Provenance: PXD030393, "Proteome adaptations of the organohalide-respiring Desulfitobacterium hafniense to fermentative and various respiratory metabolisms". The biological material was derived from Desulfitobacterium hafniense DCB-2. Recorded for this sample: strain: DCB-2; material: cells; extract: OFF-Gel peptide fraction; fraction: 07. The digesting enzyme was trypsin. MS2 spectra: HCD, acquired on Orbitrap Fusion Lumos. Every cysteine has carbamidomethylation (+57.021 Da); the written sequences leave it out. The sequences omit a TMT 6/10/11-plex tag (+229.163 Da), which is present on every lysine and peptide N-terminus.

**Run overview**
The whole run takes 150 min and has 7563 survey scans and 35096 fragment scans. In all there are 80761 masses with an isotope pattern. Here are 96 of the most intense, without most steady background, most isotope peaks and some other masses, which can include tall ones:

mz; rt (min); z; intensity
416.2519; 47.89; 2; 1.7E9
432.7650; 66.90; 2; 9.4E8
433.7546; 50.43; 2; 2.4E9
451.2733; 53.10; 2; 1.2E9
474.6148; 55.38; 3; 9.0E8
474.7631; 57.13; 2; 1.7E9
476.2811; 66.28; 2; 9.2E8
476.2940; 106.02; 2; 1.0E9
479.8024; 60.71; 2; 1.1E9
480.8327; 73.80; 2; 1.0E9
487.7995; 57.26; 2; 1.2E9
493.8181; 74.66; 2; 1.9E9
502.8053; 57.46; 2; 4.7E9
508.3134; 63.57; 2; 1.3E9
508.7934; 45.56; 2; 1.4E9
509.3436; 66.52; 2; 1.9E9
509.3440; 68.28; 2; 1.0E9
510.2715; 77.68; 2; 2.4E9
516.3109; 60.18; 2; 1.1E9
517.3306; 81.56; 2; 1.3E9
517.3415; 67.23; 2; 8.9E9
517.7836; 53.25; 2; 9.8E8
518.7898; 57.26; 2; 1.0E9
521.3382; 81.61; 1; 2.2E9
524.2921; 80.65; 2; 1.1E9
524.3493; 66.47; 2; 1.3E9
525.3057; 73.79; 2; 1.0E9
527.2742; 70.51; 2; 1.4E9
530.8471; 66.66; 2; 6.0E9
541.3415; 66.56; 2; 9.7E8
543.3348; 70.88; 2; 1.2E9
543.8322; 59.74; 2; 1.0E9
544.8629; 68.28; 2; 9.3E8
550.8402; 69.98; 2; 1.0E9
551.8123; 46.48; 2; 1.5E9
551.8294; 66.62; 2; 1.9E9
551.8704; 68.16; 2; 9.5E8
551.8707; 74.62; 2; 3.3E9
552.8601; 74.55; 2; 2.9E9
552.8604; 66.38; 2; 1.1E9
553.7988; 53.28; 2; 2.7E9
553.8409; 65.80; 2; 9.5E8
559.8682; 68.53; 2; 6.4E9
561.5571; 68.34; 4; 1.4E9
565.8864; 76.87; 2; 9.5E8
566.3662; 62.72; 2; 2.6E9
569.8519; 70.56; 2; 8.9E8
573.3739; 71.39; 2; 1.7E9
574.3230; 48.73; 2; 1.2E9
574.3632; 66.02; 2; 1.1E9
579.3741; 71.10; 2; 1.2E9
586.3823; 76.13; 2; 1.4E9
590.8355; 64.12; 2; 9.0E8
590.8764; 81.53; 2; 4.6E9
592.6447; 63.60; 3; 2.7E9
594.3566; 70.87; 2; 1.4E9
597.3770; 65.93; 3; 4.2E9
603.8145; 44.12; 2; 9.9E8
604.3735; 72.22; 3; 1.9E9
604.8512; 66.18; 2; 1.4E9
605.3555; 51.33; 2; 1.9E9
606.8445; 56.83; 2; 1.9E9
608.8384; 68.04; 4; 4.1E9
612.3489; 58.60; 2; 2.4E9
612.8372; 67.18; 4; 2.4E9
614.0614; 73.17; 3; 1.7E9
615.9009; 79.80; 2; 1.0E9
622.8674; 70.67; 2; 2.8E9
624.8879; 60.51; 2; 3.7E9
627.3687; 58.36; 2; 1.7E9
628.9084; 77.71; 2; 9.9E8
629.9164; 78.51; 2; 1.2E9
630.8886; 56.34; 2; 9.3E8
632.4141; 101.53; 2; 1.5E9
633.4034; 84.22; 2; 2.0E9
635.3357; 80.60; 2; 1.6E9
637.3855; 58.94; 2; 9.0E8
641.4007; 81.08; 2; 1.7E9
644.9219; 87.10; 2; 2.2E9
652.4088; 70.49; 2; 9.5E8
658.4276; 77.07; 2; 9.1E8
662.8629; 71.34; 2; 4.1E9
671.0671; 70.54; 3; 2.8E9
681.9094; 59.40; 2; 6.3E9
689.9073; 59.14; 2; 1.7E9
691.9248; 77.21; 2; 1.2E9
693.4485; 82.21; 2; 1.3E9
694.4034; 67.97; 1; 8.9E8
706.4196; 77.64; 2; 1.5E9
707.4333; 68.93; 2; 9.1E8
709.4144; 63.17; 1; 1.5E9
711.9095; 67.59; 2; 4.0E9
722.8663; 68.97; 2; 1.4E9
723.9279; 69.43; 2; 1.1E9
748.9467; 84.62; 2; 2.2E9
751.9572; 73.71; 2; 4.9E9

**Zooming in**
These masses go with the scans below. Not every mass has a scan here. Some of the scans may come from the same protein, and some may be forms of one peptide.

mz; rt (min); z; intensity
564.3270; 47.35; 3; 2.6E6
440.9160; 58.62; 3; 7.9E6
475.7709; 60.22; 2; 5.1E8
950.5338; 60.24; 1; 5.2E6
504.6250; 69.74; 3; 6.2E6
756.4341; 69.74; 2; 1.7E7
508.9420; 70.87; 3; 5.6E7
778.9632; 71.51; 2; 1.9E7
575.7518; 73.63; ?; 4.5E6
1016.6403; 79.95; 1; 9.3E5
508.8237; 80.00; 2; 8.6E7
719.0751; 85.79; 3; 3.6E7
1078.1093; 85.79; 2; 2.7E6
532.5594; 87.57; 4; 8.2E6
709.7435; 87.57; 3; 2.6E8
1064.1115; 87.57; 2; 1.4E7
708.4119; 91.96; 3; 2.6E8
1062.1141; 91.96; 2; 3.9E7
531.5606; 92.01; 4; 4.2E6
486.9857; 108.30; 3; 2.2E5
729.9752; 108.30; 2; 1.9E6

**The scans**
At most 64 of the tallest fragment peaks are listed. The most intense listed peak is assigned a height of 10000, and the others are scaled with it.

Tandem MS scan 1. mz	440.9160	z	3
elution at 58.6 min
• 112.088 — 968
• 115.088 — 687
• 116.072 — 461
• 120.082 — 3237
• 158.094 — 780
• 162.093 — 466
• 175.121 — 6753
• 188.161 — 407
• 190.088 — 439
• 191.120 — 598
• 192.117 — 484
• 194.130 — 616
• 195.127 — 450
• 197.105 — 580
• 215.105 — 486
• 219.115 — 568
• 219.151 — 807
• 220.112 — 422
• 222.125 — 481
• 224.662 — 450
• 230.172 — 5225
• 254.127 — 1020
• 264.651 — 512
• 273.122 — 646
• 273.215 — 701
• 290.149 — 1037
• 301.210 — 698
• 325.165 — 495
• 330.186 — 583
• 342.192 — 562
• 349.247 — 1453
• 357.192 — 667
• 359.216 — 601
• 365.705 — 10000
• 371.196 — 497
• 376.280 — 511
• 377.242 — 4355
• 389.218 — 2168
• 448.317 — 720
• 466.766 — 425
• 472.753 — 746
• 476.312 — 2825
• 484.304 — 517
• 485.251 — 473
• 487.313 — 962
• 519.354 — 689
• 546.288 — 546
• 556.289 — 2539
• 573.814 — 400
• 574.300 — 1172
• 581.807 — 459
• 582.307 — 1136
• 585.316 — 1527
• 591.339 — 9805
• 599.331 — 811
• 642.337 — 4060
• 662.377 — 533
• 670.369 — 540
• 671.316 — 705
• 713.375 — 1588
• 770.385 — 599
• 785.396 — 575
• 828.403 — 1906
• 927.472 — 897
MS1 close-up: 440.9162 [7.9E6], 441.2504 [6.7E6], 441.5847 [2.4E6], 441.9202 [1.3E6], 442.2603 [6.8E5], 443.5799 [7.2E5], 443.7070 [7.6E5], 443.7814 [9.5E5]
Labelled peaks: y1 = 175.121, y2 = 290.149, y3 = 389.218, y6 2+ = 330.186, y7 2+ = 365.705, y9 2+ = 472.753, b1 = 377.242, b2 = 476.312, b3 = 591.339, b4 = 662.377, b7 2+ = 466.766, b9 2+ = 573.814, y1-NH3 = 158.094, y2-NH3 = 273.122, y4-NH3 2+ = 264.651, y5-NH3 = 585.316, y6-NH3 = 642.337, y7-NH3 = 713.375, y7-NH3 2+ = 357.192, y8-NH3 = 828.403, y9-NH3 = 927.472, a1 = 349.247, a2 = 448.317, int(VD) = 215.105, int(AGGR) = 342.192, Imm-R-NH3 = 112.088, Imm-F = 120.082, tag ion = 230.172
Ranked matches: {"FVDAGGRVDR": "confident"}

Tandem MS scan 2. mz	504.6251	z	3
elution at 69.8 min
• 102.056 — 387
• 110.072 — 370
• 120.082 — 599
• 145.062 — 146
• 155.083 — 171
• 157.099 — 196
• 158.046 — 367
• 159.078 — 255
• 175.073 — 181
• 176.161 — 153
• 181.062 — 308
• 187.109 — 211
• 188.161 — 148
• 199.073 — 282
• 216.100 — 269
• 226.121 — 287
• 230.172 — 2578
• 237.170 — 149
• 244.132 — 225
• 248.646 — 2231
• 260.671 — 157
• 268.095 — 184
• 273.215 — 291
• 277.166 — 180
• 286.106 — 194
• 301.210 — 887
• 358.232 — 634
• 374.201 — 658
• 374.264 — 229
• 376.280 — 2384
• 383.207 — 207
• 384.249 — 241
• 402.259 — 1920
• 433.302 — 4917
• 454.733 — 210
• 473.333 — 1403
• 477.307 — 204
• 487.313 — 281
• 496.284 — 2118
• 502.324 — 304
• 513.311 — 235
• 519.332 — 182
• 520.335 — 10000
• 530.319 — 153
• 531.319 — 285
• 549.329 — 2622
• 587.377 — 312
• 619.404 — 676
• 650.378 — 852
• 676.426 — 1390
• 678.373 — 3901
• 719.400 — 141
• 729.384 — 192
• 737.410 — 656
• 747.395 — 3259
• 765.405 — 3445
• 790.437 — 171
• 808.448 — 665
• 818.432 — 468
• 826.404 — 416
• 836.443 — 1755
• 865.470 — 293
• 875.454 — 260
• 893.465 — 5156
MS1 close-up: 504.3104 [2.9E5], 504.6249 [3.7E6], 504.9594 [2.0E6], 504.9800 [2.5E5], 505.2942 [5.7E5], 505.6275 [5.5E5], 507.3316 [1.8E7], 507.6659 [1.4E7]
Labelled peaks: y1 = 376.280, y2 = 433.302, y3 = 520.335, y3 2+ = 260.671, y4 = 619.404, y5 = 676.426, b1 = 301.210, b2 = 402.259, b3 = 549.329, b4 = 678.373, b5 = 765.405, b6 = 836.443, b7 = 893.465, y3-H2O = 502.324, b2-H2O = 384.249, b3-H2O = 531.319, b5-H2O = 747.395, b6-H2O = 818.432, b7-H2O = 875.454, a1 = 273.215, a2 = 374.264, a4 = 650.378, a5 = 737.410, a6 = 808.448, a7 = 865.470, int(SG) = 145.062, int(GV) = 157.099, int(SA) = 159.078, int(VS) = 187.109, int(SAG) = 216.100, int(GVS-H2O) = 226.121, int(GVS) = 244.132, Imm-E = 102.056, Imm-F = 120.082, tag ion = 230.172
Ranked matches: {"ATFESAGVSGK": "confident"}

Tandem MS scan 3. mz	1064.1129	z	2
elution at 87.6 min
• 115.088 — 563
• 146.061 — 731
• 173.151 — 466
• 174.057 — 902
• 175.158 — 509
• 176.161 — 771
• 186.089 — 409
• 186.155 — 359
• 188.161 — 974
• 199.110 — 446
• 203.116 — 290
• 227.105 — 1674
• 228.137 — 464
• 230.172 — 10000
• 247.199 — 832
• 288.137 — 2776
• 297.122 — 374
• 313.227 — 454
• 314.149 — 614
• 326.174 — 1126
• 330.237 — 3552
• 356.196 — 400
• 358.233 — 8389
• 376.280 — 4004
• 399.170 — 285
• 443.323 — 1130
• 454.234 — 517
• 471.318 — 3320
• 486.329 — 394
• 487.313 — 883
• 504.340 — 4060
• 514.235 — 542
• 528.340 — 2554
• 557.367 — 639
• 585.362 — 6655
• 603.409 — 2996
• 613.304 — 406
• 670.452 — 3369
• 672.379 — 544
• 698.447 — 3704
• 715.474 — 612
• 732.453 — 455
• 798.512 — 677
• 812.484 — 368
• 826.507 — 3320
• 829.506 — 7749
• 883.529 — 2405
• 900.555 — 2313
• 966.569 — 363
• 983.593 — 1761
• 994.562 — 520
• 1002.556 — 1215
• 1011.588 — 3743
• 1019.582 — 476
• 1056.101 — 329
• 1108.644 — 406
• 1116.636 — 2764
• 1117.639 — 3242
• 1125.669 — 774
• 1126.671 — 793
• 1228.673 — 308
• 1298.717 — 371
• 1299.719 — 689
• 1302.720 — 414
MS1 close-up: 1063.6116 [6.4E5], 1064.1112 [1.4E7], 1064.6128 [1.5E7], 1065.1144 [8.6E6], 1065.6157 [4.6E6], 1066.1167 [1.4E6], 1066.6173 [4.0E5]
Labelled peaks: y1 = 376.280, y2 = 504.340, y3 = 603.409, y4 = 732.453, y5 = 829.506, y6 = 1019.582, y7 = 1116.636, b1 = 358.233, b2 = 471.318, b3 = 528.340, b4 = 585.362, b5 = 698.447, b6 = 826.507, b7 = 883.529, b8 = 1011.588, b9 = 1108.644, b10 = 1298.717, y2-H2O = 486.329, y2-NH3 = 487.313, y5-NH3 = 812.484, y6-NH3 = 1002.556, b8-NH3 = 994.562, a1 = 330.237, a2 = 443.323, a4 = 557.367, a5 = 670.452, a6 = 798.512, a8 = 983.593, int(QG) = 186.089, int(PE-CO) = 199.110, int(PE) = 227.105, int(VQ) = 228.137, int(PW[Trp->Kynurenin]) = 288.137, int(QGQ) = 314.149, int(PEV) = 326.174, int(GGIQ) = 356.196, int(PEVQ) = 454.234, int(PW[Trp->Kynurenin]PE) = 514.235, int(PW[Trp->Kynurenin]PEV) = 613.304, tag ion = 230.172, y7 iso1 = 1117.639
Ranked matches: {"QLGGIQGQPW[Trp->Kynurenin]PEVQK": "probable"}

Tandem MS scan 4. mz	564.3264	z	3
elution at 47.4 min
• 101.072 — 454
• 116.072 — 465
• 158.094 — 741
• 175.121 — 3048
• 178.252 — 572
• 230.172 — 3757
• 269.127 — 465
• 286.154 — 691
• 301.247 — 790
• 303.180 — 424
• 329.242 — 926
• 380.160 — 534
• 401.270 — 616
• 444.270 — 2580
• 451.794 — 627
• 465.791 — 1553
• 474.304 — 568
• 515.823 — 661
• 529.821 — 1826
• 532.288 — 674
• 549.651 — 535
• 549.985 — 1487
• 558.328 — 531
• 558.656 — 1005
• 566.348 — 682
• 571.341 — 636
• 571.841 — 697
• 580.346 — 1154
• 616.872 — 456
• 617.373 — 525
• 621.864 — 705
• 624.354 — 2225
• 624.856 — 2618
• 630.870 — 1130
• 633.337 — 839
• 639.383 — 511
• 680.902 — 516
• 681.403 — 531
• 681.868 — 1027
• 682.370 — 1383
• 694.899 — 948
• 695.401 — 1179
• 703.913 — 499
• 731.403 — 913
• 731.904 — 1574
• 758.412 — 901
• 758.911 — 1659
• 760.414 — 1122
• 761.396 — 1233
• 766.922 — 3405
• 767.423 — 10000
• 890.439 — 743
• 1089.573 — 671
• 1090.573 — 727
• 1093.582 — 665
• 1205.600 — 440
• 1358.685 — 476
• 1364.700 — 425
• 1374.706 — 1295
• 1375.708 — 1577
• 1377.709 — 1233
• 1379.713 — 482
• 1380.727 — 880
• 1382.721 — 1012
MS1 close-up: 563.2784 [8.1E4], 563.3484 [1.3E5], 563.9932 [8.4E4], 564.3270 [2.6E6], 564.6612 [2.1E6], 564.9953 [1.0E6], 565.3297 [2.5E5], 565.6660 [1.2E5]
Labelled peaks: y1 = 175.121, y2 = 303.180, y4 = 532.288, y5 = 633.337, y6 = 761.396, y7 = 890.439, y8 2+ = 624.354, y9 2+ = 681.868, b1 = 329.242, b2 = 444.270, b3 2+ = 401.270, b4 2+ = 465.791, b5 2+ = 529.821, b6 2+ = 580.346, b7 2+ = 630.870, b8 2+ = 694.899, y1-NH3 = 158.094, y2-NH3 = 286.154, b6-H2O 2+ = 571.341, b7-H2O 2+ = 621.864, a1 = 301.247, precursor-H2O 3+ = 558.328, precursor-NH3 3+ = 558.656, Imm-Q = 101.072, tag ion = 230.172, b6-H2O 2+ iso1 = 571.841, y8 2+ iso1 = 624.856, y9 2+ iso1 = 682.370, b8 2+ iso1 = 695.401
Ranked matches: {"VDKEQTTQQR": "confident"}

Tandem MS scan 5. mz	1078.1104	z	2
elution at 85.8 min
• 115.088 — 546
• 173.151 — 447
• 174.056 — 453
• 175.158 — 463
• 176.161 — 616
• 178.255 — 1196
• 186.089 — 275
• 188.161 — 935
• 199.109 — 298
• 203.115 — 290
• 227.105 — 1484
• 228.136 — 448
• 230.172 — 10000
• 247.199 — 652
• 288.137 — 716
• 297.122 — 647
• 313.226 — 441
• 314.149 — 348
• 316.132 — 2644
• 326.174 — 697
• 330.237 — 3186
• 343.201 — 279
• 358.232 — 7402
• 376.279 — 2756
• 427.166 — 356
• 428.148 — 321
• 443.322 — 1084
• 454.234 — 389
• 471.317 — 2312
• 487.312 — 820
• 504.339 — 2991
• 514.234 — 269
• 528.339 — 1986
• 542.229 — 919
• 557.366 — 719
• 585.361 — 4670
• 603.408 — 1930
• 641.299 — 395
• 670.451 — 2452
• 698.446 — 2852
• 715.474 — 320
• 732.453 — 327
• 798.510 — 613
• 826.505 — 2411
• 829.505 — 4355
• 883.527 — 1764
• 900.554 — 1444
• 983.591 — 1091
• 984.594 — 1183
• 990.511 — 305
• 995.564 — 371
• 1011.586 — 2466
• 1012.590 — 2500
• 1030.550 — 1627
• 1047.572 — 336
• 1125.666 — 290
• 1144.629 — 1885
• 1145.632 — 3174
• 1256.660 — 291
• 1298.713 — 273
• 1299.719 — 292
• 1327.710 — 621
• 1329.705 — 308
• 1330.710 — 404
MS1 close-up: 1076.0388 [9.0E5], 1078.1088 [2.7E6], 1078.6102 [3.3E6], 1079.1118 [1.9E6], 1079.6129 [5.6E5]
Compared with scan 3, this peptide measures about 27.99 Da heavier. Recurring here: scan 3's b6, b7, b8, y1, y2, y3, y4 and y5. Shifted by that mass: scan 3's y6 to 1047.572, y7 to 1144.629.
Labelled peaks: y1 = 376.279, y2 = 504.339, y3 = 603.408, y4 = 732.453, y5 = 829.505, y6 = 1047.572, y7 = 1144.629, y9 = 1329.705, b1 = 358.232, b2 = 471.317, b3 = 528.339, b4 = 585.361, b5 = 698.446, b6 = 826.505, b7 = 883.527, b8 = 1011.586, y2-NH3 = 487.312, y6-NH3 = 1030.550, a1 = 330.237, a2 = 443.322, a4 = 557.366, a5 = 670.451, a6 = 798.510, a8 = 983.591, int(QG) = 186.089, int(PE-CO) = 199.109, int(PE) = 227.105, int(VQ) = 228.136, int(PW[Dioxidation]-CO) = 288.137, int(QGQ) = 314.149, int(PW[Dioxidation]) = 316.132, int(PEV) = 326.174, int(PEVQ) = 454.234, int(PW[Dioxidation]PE) = 542.229, int(PW[Dioxidation]PEV) = 641.299, tag ion = 230.172, a8 iso1 = 984.594, b8 iso1 = 1012.590, y9 iso1 = 1330.710
Ranked matches: {"QLGGIQGQPW[Dioxidation]PEVQK": "probable"}

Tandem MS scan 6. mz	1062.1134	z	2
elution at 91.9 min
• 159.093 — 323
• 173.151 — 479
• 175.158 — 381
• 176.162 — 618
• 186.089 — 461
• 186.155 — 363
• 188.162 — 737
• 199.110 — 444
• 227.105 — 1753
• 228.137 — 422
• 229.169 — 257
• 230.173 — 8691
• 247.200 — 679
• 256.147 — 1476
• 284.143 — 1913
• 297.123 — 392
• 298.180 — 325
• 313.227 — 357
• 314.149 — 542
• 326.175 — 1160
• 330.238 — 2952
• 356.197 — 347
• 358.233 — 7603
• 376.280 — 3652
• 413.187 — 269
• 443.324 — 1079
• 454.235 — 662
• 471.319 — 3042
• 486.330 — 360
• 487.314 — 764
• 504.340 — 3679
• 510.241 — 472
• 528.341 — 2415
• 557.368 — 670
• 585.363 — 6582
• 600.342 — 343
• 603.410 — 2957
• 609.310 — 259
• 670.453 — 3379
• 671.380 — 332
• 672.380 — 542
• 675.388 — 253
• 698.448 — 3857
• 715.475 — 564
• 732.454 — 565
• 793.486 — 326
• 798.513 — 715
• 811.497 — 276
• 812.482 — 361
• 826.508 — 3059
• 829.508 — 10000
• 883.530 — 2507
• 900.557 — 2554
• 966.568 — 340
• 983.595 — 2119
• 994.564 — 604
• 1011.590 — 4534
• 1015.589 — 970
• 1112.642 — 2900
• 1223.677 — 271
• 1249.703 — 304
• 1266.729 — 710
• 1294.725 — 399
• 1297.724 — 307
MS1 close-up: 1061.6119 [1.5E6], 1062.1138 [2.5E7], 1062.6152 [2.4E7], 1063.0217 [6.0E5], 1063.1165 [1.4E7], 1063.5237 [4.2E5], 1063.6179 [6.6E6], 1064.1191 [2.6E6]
Compared with scan 3, this peptide measures about 4.00 Da lighter. The peaks in common include that scan's b6, b7, b8, y1, y2, y3, y4 and y5. Moved by the same mass: that scan's b10 to 1294.725, y6 to 1015.589, y7 to 1112.642.
Labelled peaks: y1 = 376.280, y2 = 504.340, y3 = 603.410, y4 = 732.454, y5 = 829.508, y6 = 1015.589, y7 = 1112.642, y9 = 1297.724, b1 = 358.233, b2 = 471.319, b3 = 528.341, b4 = 585.363, b5 = 698.448, b6 = 826.508, b7 = 883.530, b8 = 1011.590, b10 = 1294.725, y2-H2O = 486.330, y2-NH3 = 487.314, y5-H2O = 811.497, y5-NH3 = 812.482, y8-NH3 = 1223.677, b8-NH3 = 994.564, a1 = 330.238, a2 = 443.324, a4 = 557.368, a5 = 670.453, a6 = 798.513, a8 = 983.595, a10 = 1266.729, int(QG) = 186.089, int(PE-CO) = 199.110, int(PE) = 227.105, int(VQ) = 228.137, int(PW-CO) = 256.147, int(PW) = 284.143, int(QGQ) = 314.149, int(PEV) = 326.175, int(GGIQ) = 356.197, int(WPE) = 413.187, int(PEVQ) = 454.235, int(PWPE) = 510.241, int(PWPEV) = 609.310, Imm-W = 159.093, tag ion = 230.173
Ranked matches: {"QLGGIQGQPWPEVQK": "confident"}

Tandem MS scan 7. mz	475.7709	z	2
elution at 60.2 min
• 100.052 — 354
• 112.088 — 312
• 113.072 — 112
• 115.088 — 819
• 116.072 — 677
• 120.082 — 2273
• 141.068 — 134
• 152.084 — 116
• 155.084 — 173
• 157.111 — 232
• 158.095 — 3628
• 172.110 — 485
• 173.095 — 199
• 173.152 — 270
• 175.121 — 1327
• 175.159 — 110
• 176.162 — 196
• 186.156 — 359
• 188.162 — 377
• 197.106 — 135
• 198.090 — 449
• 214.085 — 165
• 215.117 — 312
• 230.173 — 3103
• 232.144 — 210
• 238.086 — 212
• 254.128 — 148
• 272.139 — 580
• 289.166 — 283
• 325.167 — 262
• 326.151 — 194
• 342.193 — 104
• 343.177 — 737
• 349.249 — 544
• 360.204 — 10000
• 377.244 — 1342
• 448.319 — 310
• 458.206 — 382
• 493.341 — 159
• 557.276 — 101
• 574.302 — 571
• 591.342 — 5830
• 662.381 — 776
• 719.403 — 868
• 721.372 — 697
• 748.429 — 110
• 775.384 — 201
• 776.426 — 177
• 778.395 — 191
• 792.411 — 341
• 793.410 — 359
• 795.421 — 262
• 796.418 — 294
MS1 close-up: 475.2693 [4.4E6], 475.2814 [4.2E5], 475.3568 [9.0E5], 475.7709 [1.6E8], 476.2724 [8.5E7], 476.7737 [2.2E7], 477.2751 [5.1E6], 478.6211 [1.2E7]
Against scan 1, the neutral mass is about 370.20 Da lighter. Recurring here: scan 1's b1, b3, b4 and y1.
Labelled peaks: y1 = 175.121, y2 = 232.144, y3 = 289.166, y4 = 360.204, y6 = 574.302, b1 = 377.244, b3 = 591.342, b4 = 662.381, b5 = 719.403, b6 = 776.426, y1-H2O = 157.111, y1-NH3 = 158.095, y2-NH3 = 215.117, y3-NH3 = 272.139, y4-H2O = 342.193, y4-NH3 = 343.177, y5-NH3 = 458.206, y6-NH3 = 557.276, a1 = 349.249, a2 = 448.319, a6 = 748.429, Imm-R-NH3 = 112.088, Imm-F = 120.082, tag ion = 230.173
Ranked matches: {"FVDAGGR": "confident"}

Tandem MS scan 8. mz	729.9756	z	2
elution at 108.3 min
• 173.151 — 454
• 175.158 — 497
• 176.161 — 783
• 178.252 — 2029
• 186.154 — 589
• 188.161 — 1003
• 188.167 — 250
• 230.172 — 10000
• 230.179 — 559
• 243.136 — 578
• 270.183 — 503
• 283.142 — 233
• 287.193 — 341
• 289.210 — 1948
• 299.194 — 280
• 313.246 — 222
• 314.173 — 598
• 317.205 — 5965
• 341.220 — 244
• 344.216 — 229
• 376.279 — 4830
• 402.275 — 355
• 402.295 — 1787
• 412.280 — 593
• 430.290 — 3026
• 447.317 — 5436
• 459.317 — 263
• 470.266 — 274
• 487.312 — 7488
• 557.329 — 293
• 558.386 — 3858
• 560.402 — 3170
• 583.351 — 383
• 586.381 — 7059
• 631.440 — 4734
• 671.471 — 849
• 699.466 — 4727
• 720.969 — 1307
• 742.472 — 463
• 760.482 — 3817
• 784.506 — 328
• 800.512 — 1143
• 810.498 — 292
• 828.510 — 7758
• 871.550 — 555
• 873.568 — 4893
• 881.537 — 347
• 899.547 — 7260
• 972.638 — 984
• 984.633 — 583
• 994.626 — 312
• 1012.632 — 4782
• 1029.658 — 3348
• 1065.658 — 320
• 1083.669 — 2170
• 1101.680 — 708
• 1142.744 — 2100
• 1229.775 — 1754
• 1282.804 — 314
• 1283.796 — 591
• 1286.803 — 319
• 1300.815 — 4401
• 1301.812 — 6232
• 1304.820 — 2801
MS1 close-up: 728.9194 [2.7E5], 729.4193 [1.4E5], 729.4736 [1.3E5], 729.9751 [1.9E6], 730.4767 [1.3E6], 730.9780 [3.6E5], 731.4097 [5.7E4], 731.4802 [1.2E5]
Labelled peaks: y1 = 376.279, y2 = 447.317, y3 = 560.402, y4 = 631.440, y5 = 760.482, y6 = 873.568, y7 = 972.638, y8 = 1029.658, y9 = 1142.744, b1 = 317.205, b2 = 430.290, b3 = 487.312, b4 = 586.381, b5 = 699.466, b6 = 828.510, b7 = 899.547, b8 = 1012.632, b9 = 1083.669, y5-H2O = 742.472, b2-H2O = 412.280, b6-H2O = 810.498, b7-H2O = 881.537, b8-H2O = 994.626, b9-H2O = 1065.658, a1 = 289.210, a2 = 402.295, a3 = 459.317, a4 = 558.386, a5 = 671.471, a6 = 800.512, a7 = 871.550, a8 = 984.633, precursor-H2O 2+ = 720.969, int(LE) = 243.136, int(LGV) = 270.183, int(LEA) = 314.173, tag ion = 230.172
Ranked matches: {"SLGVLEALAK": "confident"}

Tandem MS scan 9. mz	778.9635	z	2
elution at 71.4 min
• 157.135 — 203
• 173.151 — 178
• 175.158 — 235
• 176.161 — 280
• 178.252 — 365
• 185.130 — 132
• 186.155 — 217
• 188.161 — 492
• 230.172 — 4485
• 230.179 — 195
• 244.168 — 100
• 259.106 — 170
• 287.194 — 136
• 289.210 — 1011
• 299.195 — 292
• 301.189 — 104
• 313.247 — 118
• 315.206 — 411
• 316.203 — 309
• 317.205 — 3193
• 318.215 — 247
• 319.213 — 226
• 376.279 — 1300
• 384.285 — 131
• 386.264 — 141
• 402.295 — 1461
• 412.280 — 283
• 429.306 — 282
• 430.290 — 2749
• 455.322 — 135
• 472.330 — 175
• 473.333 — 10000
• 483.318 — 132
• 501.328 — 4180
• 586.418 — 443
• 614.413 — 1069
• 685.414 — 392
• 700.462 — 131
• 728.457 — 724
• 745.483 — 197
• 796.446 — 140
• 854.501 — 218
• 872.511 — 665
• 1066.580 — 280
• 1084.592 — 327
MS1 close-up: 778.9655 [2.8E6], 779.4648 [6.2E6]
Labelled peaks: none made
Ranked matches: no peptide assigned

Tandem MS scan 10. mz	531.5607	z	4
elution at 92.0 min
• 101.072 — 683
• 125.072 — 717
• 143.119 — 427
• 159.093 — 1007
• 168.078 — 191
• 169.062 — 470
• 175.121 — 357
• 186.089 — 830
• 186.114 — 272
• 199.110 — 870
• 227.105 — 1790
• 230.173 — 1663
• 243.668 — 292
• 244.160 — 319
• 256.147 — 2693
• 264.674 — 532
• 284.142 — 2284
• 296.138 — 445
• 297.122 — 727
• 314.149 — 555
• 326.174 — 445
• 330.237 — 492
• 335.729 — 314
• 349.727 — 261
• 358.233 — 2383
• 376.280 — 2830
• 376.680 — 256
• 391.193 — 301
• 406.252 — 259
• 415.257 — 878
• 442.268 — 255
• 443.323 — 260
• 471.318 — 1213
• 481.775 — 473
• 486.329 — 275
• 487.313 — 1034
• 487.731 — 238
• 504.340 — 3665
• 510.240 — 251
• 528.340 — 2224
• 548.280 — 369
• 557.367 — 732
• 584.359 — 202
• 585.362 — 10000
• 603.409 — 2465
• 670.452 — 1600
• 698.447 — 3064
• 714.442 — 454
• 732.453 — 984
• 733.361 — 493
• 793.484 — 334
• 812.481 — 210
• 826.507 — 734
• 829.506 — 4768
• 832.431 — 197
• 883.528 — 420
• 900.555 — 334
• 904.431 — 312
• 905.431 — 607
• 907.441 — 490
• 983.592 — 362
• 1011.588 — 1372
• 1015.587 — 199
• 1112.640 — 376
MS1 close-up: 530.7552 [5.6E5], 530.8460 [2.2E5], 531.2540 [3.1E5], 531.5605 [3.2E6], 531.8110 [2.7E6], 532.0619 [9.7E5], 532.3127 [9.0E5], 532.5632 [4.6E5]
The same neutral mass as scan 6, in a different charge state and at about the same time. Shared peaks include scan 6's b8, y1, y2, y3, y4, y5, y6 and y7.
Labelled peaks: y1 = 376.280, y2 = 504.340, y3 = 603.409, y4 = 732.453, y5 = 829.506, y5 2+ = 415.257, y6 = 1015.587, y7 = 1112.640, b1 = 358.233, b2 = 471.318, b3 = 528.340, b4 = 585.362, b5 = 698.447, b6 = 826.507, b7 = 883.528, b8 = 1011.588, y2-H2O = 486.329, y2-NH3 = 487.313, y2-NH3 2+ = 244.160, y4-H2O = 714.442, y5-NH3 = 812.481, y5-H2O 2+ = 406.252, a1 = 330.237, a2 = 443.323, a4 = 557.367, a5 = 670.452, a8 = 983.592, int(QG) = 186.089, int(PE-CO) = 199.110, int(PE) = 227.105, int(PW-CO) = 256.147, int(PW) = 284.142, int(QGQ) = 314.149, int(PEV) = 326.174, int(PWPE) = 510.240, Imm-Q = 101.072, Imm-W = 159.093, tag ion = 230.173
Ranked matches: {"QLGGIQGQPWPEVQK": "confident"}

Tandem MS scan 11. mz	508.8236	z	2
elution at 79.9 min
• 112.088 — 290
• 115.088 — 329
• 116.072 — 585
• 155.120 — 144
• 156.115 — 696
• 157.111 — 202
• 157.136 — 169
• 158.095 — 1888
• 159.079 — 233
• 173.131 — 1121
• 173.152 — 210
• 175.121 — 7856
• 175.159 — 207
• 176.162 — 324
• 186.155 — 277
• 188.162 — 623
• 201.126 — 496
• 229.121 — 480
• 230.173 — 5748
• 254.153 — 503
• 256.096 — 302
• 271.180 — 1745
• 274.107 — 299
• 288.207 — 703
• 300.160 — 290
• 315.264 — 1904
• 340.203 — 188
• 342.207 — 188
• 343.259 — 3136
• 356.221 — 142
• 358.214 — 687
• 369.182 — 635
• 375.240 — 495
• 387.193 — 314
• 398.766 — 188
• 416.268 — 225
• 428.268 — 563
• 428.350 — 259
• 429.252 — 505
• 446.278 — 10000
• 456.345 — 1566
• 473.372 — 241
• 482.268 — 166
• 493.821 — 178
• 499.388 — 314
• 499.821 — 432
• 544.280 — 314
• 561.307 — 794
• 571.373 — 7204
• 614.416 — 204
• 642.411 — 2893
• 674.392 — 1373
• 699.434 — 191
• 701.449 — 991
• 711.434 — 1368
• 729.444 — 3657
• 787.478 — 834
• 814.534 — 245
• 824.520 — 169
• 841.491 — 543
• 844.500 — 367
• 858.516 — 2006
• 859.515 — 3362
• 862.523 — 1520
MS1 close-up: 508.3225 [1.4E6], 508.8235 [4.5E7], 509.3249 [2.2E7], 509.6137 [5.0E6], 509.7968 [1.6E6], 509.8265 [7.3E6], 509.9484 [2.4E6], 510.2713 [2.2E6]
Labelled peaks: y1 = 175.121, y2 = 288.207, y3 = 375.240, y4 = 446.278, y5 = 561.307, y6 = 674.392, b1 = 343.259, b2 = 456.345, b3 = 571.373, b4 = 642.411, b5 = 729.444, y1-H2O = 157.111, y1-NH3 = 158.095, y2-NH3 = 271.180, y3-NH3 = 358.214, y4-H2O = 428.268, y4-NH3 = 429.252, y5-NH3 = 544.280, b5-H2O = 711.434, b6-H2O = 824.520, a1 = 315.264, a2 = 428.350, a4 = 614.416, a5 = 701.449, precursor-H2O 2+ = 499.821, int(AS) = 159.079, int(SI-CO) = 173.131, int(SI) = 201.126, int(LD) = 229.121, int(DAS-H2O) = 256.096, int(DAS) = 274.107, int(LDA) = 300.160, int(LDAS) = 387.193, Imm-R-NH3 = 112.088, tag ion = 230.173
Ranked matches: {"LLDASIR": "probable", "ILDASIR": "unlikely"}
These differ only by I and L, which have the same mass.

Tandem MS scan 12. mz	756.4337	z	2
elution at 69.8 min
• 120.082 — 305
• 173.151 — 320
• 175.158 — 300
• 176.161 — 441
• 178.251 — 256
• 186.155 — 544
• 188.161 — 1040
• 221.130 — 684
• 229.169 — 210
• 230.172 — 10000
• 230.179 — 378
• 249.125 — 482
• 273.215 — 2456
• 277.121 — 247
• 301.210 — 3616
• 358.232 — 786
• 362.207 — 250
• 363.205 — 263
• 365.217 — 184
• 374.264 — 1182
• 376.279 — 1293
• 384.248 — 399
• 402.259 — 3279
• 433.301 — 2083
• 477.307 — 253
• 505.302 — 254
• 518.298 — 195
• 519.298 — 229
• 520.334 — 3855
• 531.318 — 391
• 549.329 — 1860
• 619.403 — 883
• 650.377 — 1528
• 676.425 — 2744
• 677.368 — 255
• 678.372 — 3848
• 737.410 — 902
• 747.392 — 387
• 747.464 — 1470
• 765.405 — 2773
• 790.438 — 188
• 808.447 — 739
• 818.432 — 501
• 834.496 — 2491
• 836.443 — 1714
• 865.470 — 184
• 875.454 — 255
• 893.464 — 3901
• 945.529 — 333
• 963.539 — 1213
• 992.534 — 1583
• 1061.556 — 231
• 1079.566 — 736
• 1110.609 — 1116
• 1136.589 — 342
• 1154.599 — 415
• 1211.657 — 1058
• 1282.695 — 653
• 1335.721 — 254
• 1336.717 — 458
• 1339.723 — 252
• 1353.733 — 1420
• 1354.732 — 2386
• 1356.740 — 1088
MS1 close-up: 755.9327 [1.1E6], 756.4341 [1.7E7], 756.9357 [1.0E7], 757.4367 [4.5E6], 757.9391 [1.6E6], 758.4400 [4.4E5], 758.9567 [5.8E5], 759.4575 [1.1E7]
The same neutral mass as scan 2, in a different charge state and at about the same time. The peaks in common include scan 2's b5, b6, b7, y1, y2, y3, y4 and y5.
Labelled peaks: y1 = 376.279, y2 = 433.301, y3 = 520.334, y4 = 619.403, y5 = 676.425, y6 = 747.464, y7 = 834.496, y8 = 963.539, y9 = 1110.609, y10 = 1211.657, b1 = 301.210, b2 = 402.259, b3 = 549.329, b4 = 678.372, b5 = 765.405, b6 = 836.443, b7 = 893.464, b8 = 992.534, b9 = 1079.566, b10 = 1136.589, y8-H2O = 945.529, b2-H2O = 384.248, b3-H2O = 531.318, b5-H2O = 747.392, b6-H2O = 818.432, b7-H2O = 875.454, b9-H2O = 1061.556, a1 = 273.215, a2 = 374.264, a4 = 650.377, a5 = 737.410, a6 = 808.447, a7 = 865.470, int(TF-CO) = 221.130, int(TF) = 249.125, int(FE) = 277.121, Imm-F = 120.082, tag ion = 230.172
Ranked matches: {"ATFESAGVSGK": "confident"}

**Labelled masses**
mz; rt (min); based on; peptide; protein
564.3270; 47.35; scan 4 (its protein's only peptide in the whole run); VDKEQTTQQR; Transcriptional regulator, TetR family (B8FXM8) (rests on one peptide)
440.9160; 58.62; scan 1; FVDAGGRVDR; rpmE
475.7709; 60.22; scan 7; FVDAGGR; rpmE
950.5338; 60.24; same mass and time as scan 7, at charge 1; FVDAGGR; rpmE
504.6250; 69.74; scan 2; ATFESAGVSGK; cobT
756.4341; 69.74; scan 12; ATFESAGVSGK; cobT
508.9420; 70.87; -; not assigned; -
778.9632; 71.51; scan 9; not assigned; -
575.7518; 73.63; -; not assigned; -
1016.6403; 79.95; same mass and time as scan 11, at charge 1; LLDASIR; cobT
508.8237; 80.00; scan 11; LLDASIR; cobT
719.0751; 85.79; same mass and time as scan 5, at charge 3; QLGGIQGQPW[Dioxidation]PEVQK; cobT
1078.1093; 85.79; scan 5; QLGGIQGQPW[Dioxidation]PEVQK; cobT
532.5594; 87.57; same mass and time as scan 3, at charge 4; QLGGIQGQPW[Trp->Kynurenin]PEVQK; cobT
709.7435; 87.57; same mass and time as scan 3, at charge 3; QLGGIQGQPW[Trp->Kynurenin]PEVQK; cobT
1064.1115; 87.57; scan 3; QLGGIQGQPW[Trp->Kynurenin]PEVQK; cobT
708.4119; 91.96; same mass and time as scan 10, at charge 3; QLGGIQGQPWPEVQK; cobT
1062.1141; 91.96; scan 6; QLGGIQGQPWPEVQK; cobT
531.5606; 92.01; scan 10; QLGGIQGQPWPEVQK; cobT
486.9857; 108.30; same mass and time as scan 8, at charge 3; SLGVLEALAK; cobT
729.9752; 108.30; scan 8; SLGVLEALAK; cobT

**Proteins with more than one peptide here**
- Scans 1 and 7: 2 peptides of Large ribosomal subunit protein bL31 (rpmE, B8FZ78). These scans cover residues 49-58 of its 65 residues.
- Scans 2, 3, 5, 6, 8, 10, 11 and 12: 4 peptides of Nicotinate-nucleotide--dimethylbenzimidazole phosphoribosyltransferase (cobT, B8G2F3). These scans cover residues 53-77, 345-351 and 357-367 of its 368 residues.